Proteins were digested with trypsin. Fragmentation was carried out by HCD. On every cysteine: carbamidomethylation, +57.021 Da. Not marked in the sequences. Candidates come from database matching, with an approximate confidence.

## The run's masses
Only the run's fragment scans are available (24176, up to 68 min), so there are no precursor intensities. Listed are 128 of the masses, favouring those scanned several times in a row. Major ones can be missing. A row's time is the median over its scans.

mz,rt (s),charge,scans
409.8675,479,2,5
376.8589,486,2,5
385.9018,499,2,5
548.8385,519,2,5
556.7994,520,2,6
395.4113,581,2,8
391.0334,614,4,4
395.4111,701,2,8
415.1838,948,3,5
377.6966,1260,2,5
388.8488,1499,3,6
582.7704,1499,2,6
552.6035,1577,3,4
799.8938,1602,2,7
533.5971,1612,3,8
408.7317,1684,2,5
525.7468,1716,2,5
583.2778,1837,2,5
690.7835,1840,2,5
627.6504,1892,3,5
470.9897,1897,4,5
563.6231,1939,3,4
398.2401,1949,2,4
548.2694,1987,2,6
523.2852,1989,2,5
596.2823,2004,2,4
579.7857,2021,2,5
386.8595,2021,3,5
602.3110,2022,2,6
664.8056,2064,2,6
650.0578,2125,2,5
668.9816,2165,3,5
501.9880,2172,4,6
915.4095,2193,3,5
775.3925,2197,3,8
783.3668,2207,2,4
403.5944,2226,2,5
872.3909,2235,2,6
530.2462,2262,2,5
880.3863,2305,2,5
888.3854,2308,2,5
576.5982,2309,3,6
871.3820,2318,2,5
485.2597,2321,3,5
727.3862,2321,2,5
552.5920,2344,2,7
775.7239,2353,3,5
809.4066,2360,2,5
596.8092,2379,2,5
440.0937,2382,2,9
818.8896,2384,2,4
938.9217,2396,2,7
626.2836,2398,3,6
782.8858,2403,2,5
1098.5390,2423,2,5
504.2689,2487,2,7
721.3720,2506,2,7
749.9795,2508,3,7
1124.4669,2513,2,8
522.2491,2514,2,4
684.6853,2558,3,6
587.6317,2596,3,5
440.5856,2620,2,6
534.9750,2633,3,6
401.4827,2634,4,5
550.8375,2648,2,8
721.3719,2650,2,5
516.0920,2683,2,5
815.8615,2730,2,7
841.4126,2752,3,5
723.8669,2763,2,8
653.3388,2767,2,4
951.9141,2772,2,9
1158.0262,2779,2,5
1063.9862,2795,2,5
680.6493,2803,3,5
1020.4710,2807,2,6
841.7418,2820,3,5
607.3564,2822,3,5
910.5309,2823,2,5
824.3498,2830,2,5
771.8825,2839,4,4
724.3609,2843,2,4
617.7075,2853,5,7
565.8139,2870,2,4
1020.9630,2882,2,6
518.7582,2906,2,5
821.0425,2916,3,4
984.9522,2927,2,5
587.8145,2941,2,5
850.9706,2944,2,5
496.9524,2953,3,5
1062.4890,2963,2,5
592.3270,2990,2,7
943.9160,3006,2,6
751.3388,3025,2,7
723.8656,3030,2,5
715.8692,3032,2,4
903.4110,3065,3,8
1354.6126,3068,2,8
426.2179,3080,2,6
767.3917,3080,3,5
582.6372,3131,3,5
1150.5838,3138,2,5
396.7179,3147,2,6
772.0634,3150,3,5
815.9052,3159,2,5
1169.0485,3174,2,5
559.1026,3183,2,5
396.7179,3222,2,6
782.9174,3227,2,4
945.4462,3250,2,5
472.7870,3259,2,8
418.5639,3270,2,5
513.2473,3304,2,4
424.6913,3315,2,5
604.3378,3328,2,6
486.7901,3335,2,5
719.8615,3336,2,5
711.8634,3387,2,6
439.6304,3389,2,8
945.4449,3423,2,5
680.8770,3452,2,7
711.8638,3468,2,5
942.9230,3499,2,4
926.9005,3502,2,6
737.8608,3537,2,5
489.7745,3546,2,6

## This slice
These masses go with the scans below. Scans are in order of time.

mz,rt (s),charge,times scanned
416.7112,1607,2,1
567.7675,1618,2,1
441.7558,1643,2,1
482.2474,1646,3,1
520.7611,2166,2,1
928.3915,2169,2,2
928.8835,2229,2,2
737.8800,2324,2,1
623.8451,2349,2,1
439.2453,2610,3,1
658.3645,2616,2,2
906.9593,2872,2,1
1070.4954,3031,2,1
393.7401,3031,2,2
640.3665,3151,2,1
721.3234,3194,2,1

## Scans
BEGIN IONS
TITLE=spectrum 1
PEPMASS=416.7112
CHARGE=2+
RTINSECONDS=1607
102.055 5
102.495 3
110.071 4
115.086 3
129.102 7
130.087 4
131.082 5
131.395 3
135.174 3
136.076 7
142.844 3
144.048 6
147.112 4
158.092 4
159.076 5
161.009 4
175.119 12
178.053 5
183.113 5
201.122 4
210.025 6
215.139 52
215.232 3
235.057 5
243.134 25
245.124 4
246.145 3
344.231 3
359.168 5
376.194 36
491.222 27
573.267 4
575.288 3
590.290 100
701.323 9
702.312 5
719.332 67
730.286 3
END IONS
Proposed sequence: IEVDNSR [secure]
Explained peaks: 175.119 y1, 376.194 y3, 491.222 y4, 590.290 y5, 719.332 y6, 243.134 b2, 158.092 y1-NH3, 245.124 y2-NH3, 359.168 y3-NH3, 573.267 y5-NH3, 701.323 y6-H2O, 702.312 y6-NH3, 215.139 a2, 102.055 E immonium

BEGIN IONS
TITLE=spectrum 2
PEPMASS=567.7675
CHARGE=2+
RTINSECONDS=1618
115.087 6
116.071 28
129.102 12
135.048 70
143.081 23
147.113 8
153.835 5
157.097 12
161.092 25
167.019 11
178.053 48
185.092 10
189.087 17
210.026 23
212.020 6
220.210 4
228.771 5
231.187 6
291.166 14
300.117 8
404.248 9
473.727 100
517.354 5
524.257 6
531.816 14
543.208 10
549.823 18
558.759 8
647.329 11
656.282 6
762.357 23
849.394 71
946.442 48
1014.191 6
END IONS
Proposed sequence: STPSDNEIGSK [secure]
Explained peaks: 147.113 y1, 291.166 y3, 404.248 y4, 647.329 y6, 762.357 y7, 849.394 y8, 946.442 y9, 473.727 y9²⁺, 524.257 y10²⁺, 189.087 b2, 129.102 y1-H2O, 161.092 a2, 558.759 p-H2O²⁺, 157.097 int PS-CO, 185.092 int PS, 300.117 int PSD, 543.208 int PSDNE

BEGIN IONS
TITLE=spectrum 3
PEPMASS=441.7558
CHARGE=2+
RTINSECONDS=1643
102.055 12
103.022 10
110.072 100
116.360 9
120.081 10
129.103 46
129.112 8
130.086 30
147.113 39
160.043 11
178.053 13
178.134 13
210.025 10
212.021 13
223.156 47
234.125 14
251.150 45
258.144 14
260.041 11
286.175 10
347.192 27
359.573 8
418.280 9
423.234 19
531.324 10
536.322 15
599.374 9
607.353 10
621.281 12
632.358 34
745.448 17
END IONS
Proposed sequence: HLTAIAEK [secure]
Explained peaks: 147.113 y1, 347.192 y3, 531.324 y5, 632.358 y6, 745.448 y7, 251.150 b2, 423.234 b4, 536.322 b5, 607.353 b6, 129.103 y1-H2O, 130.086 y1-NH3, 258.144 y2-H2O, 223.156 a2, 286.175 int LTA, 102.055 E immonium, 110.072 H immonium

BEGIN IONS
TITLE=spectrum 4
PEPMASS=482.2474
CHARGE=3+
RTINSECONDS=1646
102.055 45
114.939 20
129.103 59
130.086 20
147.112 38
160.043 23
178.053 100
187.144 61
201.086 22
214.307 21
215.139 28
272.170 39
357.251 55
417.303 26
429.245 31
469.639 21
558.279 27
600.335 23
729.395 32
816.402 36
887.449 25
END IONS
Proposed sequence: SNKVEASENEPIK [secure]
Explained peaks: 147.112 y1, 357.251 y3, 600.335 y5, 816.402 y7, 887.449 y8, 429.245 b4, 558.279 b5, 129.103 y1-H2O, 130.086 y1-NH3, 102.055 E immonium

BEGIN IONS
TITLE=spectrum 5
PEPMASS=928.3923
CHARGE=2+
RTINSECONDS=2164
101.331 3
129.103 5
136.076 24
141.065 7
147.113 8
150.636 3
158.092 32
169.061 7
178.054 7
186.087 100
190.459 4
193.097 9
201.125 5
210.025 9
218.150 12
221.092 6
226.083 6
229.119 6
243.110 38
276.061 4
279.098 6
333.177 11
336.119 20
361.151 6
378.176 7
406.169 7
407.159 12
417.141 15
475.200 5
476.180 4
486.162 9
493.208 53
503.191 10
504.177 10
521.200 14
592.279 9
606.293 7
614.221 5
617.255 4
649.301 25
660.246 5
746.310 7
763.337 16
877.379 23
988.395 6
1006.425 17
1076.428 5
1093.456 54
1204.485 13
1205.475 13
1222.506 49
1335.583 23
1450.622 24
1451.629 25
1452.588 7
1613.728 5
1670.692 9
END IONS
Proposed sequence: NAGYDIESENNGVCDAK [secure]
Explained peaks: 147.113 y1, 218.150 y2, 333.177 y3, 493.208 y4, 592.279 y5, 649.301 y6, 877.379 y8, 1006.425 y9, 1222.506 y11, 1335.583 y12, 1450.622 y13, 1670.692 y15, 186.087 b2, 243.110 b3, 406.169 b4, 521.200 b5, 763.337 b7, 1093.456 b10, 129.103 y1-H2O, 201.125 y2-NH3, 475.200 y4-H2O, 476.180 y4-NH3, 1204.485 y11-H2O, 1205.475 y11-NH3, 169.061 b2-NH3, 226.083 b3-NH3, 503.191 b5-H2O, 504.177 b5-NH3, 617.255 b6-NH3, 746.310 b7-NH3, 1076.428 b10-NH3, 158.092 a2, 378.176 a4, 193.097 int GY-CO, 221.092 int GY, 229.119 int DI, 279.098 int YD, 336.119 int GYD, 407.159 int AGYD, 136.076 Y immonium, 1451.629 y13 isotope

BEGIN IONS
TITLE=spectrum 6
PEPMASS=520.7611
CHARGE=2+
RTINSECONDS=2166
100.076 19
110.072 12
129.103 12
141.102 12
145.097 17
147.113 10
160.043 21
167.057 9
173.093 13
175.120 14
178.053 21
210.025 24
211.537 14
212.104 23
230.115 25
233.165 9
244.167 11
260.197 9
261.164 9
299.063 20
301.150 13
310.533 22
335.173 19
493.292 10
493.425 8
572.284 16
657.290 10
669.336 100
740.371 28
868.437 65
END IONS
Proposed sequence: ATGAAPSYFR [secure]
Explained peaks: 175.120 y1, 572.284 y4, 669.336 y5, 335.173 y5²⁺, 740.371 y6, 868.437 y8, 173.093 b2, 230.115 b3, 301.150 b4, 212.104 b3-H2O, 145.097 a2

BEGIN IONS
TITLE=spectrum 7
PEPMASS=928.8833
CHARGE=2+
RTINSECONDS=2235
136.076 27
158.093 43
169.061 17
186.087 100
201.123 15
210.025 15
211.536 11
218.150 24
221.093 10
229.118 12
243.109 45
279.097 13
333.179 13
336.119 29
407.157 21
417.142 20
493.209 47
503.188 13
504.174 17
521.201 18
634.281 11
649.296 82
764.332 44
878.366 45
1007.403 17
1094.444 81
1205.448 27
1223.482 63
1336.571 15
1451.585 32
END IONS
Compared with scan 5, this peptide measures about 0.98 Da heavier. The peaks in common include scan 5's b2, b3, b5, y2, y3, y4 and y6. Shifted by that mass: that scan's y8 to 878.366, y9 to 1007.403, y11 to 1223.482, y12 to 1336.571, y13 to 1451.585.
Proposed sequence: NAGYDIESENN[Deamidated]GVCDAK [probable]
Explained peaks: 218.150 y2, 333.179 y3, 493.209 y4, 649.296 y6, 764.332 y7, 878.366 y8, 1007.403 y9, 1094.444 y10, 1223.482 y11, 1336.571 y12, 1451.585 y13, 186.087 b2, 243.109 b3, 521.201 b5, 634.281 b6, 201.123 y2-NH3, 169.061 b2-NH3, 503.188 b5-H2O, 504.174 b5-NH3, 158.093 a2, 221.093 int GY, 229.118 int DI, 279.097 int YD, 336.119 int GYD, 407.157 int AGYD, 136.076 Y immonium

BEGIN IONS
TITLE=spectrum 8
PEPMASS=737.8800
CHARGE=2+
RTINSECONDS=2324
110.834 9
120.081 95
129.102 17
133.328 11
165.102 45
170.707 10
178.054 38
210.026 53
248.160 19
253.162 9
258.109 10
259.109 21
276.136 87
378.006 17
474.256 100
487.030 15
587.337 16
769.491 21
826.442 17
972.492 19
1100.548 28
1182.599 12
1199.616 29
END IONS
Proposed sequence: FQVQEQQLPETK [secure]
Explained peaks: 248.160 y2, 474.256 y4, 587.337 y5, 972.492 y8, 1100.548 y9, 1199.616 y10, 276.136 b2, 129.102 y1-H2O, 826.442 y7-NH3, 1182.599 y10-NH3, 259.109 b2-NH3, 258.109 int QE, 120.081 F immonium

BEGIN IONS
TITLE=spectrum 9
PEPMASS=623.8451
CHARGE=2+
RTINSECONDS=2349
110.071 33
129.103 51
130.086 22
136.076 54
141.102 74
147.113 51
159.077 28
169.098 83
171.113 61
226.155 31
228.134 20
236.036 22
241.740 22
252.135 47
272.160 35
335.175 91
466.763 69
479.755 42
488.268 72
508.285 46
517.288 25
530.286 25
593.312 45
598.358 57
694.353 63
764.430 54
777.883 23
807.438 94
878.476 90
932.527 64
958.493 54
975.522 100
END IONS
Proposed sequence: LGTPALTTR[Deamidated]GMK [probable]
Explained peaks: 147.113 y1, 335.175 y3, 593.312 y5, 694.353 y6, 807.438 y7, 878.476 y8, 975.522 y9, 488.268 y9²⁺, 171.113 b2, 272.160 b3, 129.103 y1-H2O, 130.086 y1-NH3, 479.755 y9-NH3²⁺, 141.102 int PA-CO, 159.077 int GT, 169.098 int PA

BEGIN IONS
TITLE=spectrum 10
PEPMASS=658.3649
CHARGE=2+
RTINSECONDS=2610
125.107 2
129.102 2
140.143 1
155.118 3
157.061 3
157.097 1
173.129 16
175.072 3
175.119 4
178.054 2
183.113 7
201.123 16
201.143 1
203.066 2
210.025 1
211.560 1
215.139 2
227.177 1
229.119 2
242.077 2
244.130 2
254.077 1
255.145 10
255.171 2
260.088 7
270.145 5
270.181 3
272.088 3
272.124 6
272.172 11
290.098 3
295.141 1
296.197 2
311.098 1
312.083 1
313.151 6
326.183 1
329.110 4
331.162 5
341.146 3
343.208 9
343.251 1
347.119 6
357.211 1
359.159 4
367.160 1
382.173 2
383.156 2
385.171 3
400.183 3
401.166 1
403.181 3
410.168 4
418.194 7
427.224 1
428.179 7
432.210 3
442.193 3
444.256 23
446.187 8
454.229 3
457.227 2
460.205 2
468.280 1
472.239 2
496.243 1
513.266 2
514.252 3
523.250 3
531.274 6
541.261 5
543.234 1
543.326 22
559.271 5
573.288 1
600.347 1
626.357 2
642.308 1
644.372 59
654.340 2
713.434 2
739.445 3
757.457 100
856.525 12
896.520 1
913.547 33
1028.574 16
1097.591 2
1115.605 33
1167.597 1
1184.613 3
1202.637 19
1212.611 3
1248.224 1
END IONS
Proposed sequence: LSSDGVLTVTAPR [secure]
Explained peaks: 175.119 y1, 272.172 y2, 343.208 y3, 444.256 y4, 543.326 y5, 644.372 y6, 757.457 y7, 856.525 y8, 913.547 y9, 1028.574 y10, 1115.605 y11, 1202.637 y12, 201.123 b2, 403.181 b4, 460.205 b5, 559.271 b6, 255.145 y2-NH3, 326.183 y3-NH3, 626.357 y6-H2O, 739.445 y7-H2O, 896.520 y9-NH3, 1097.591 y11-H2O, 183.113 b2-H2O, 270.145 b3-H2O, 385.171 b4-H2O, 442.193 b5-H2O, 541.261 b6-H2O, 654.340 b7-H2O, 173.129 a2, 432.210 a5, 531.274 a6, 129.102 int GV-CO, 157.061 int SS-H2O, 157.097 int GV, 175.072 int SS, 203.066 int SD, 215.139 int LT, 242.077 int SDG-H2O, 260.088 int SDG, 270.181 int GVL, 272.088 int SSD-H2O, 272.124 int DGV, 290.098 int SSD, 347.119 int SSDG, 359.159 int SDGV

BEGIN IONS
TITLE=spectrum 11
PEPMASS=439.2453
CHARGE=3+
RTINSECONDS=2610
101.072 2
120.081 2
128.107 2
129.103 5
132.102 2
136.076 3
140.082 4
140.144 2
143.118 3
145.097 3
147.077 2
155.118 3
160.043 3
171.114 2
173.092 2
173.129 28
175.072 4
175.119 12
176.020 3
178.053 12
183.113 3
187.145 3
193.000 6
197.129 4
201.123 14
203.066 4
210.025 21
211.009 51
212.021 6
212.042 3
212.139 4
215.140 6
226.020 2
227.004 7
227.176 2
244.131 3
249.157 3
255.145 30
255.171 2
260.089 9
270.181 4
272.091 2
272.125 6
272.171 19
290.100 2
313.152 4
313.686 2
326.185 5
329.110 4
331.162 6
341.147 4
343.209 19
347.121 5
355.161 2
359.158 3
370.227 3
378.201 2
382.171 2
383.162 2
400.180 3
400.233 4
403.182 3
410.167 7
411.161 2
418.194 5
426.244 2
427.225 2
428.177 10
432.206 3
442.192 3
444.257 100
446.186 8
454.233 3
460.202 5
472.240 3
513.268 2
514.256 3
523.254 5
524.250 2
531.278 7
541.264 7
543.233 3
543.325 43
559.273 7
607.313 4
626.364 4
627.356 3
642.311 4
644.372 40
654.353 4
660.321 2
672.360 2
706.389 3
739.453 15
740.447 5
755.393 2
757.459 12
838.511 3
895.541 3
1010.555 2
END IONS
Same neutral mass as scan 10, at another charge and at about the same time. Recurring here: scan 10's b6, y1, y2, y3, y4, y5, y6 and y7.
Proposed sequence: LSSDGVLTVTAPR [secure]
Explained peaks: 175.119 y1, 272.171 y2, 343.209 y3, 444.257 y4, 543.325 y5, 644.372 y6, 757.459 y7, 201.123 b2, 403.182 b4, 460.202 b5, 559.273 b6, 672.360 b7, 255.145 y2-NH3, 326.185 y3-NH3, 426.244 y4-H2O, 626.364 y6-H2O, 313.686 y6-H2O²⁺, 739.453 y7-H2O, 370.227 y7-H2O²⁺, 838.511 y8-H2O, 895.541 y9-H2O, 1010.555 y10-H2O, 183.113 b2-H2O, 442.192 b5-H2O, 541.264 b6-H2O, 755.393 b8-H2O, 173.129 a2, 432.206 a5, 531.278 a6, 145.097 int TA-CO, 147.077 int SS-CO, 173.092 int TA, 175.072 int SS, 187.145 int LT-CO, 197.129 int LT-H2O, 203.066 int SD, 215.140 int LT, 260.089 int SDG, 270.181 int GVL, 272.125 int DGV, 290.100 int SSD, 347.121 int SSDG, 359.158 int SDGV

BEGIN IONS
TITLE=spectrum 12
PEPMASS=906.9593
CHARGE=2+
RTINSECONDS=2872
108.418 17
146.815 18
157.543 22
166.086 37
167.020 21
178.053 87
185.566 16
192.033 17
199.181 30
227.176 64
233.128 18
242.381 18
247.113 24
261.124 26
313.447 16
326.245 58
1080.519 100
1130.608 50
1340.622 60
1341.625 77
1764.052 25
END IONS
Proposed sequence: IIVM[Oxidation]PYPSEGLESAYK [favoured] or IIVM[Oxidation]PYPSEGIESAYK [outside chance]
These differ only by I and L, which have the same mass.
Explained peaks (first sequence): 1080.519 y10, 1340.622 y12, 227.176 b2, 326.245 b3, 199.181 a2, 1341.625 y12 isotope

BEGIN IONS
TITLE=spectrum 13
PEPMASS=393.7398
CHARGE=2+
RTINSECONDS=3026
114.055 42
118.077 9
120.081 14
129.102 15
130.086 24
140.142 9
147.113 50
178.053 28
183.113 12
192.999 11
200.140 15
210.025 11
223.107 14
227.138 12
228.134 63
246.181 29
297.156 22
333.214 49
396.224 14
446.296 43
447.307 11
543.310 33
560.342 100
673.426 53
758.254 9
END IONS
Proposed sequence: [Acetyl]-ALNLSVK [probable] or [Acetyl]-ALNISVK [outside chance]
These differ only by I and L, which have the same mass.
Explained peaks (first sequence): 147.113 y1, 246.181 y2, 333.214 y3, 446.296 y4, 560.342 y5, 673.426 y6, 114.055 b1, 227.138 b2, 129.102 y1-H2O, 130.086 y1-NH3, 543.310 y5-NH3, 200.140 int LN-CO, 228.134 int LN

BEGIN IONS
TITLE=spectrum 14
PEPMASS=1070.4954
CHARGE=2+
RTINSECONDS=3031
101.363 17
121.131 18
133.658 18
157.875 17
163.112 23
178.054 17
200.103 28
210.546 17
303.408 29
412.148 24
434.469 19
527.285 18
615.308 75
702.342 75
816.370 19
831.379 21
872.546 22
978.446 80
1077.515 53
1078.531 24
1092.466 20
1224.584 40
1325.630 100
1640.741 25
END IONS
Proposed sequence: AQDNADTVTFVFESPNQEK [probable]
Explained peaks: 615.308 y5, 702.342 y6, 831.379 y7, 978.446 y8, 1077.515 y9, 1224.584 y10, 1325.630 y11, 200.103 b2, 412.148 b4-NH3

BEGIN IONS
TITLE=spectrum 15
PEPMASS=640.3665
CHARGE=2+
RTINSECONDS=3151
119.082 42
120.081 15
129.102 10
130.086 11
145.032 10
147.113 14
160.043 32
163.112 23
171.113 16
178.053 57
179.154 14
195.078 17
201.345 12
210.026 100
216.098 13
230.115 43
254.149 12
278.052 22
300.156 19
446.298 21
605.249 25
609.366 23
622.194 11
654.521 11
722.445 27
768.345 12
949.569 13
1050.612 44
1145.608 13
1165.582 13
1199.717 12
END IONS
Proposed sequence: TQTNLLYSLVK [secure]
Explained peaks: 147.113 y1, 446.298 y4, 609.366 y5, 722.445 y6, 949.569 y8, 1050.612 y9, 230.115 b2, 129.102 y1-H2O, 130.086 y1-NH3

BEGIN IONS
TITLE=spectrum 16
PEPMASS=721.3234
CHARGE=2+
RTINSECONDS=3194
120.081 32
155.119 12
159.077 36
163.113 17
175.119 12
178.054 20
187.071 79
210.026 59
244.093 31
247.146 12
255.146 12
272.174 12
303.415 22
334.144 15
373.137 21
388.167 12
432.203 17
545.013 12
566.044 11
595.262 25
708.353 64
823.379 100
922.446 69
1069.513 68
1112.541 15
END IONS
Proposed sequence: DAGEFVDLYCPR [secure]
Explained peaks: 175.119 y1, 272.174 y2, 432.203 y3, 595.262 y4, 708.353 y5, 823.379 y6, 922.446 y7, 1069.513 y8, 187.071 b2, 244.093 b3, 373.137 b4, 255.146 y2-NH3, 159.077 a2, 247.146 int FV, 120.081 F immonium

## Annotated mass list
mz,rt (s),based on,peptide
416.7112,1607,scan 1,IEVDNSR
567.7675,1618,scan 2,STPSDNEIGSK
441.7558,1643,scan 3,HLTAIAEK
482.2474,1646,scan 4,SNKVEASENEPIK
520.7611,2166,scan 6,ATGAAPSYFR
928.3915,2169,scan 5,NAGYDIESENNGVCDAK
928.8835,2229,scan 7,NAGYDIESENN[Deamidated]GVCDAK
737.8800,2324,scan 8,FQVQEQQLPETK
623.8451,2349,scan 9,LGTPALTTR[Deamidated]GMK
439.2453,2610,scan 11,LSSDGVLTVTAPR
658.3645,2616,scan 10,LSSDGVLTVTAPR
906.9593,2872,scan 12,IIVM[Oxidation]PYPSEGLESAYK (I or L uncertain)
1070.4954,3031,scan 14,AQDNADTVTFVFESPNQEK
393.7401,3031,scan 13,[Acetyl]-ALNLSVK
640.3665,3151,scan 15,TQTNLLYSLVK
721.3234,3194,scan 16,DAGEFVDLYCPR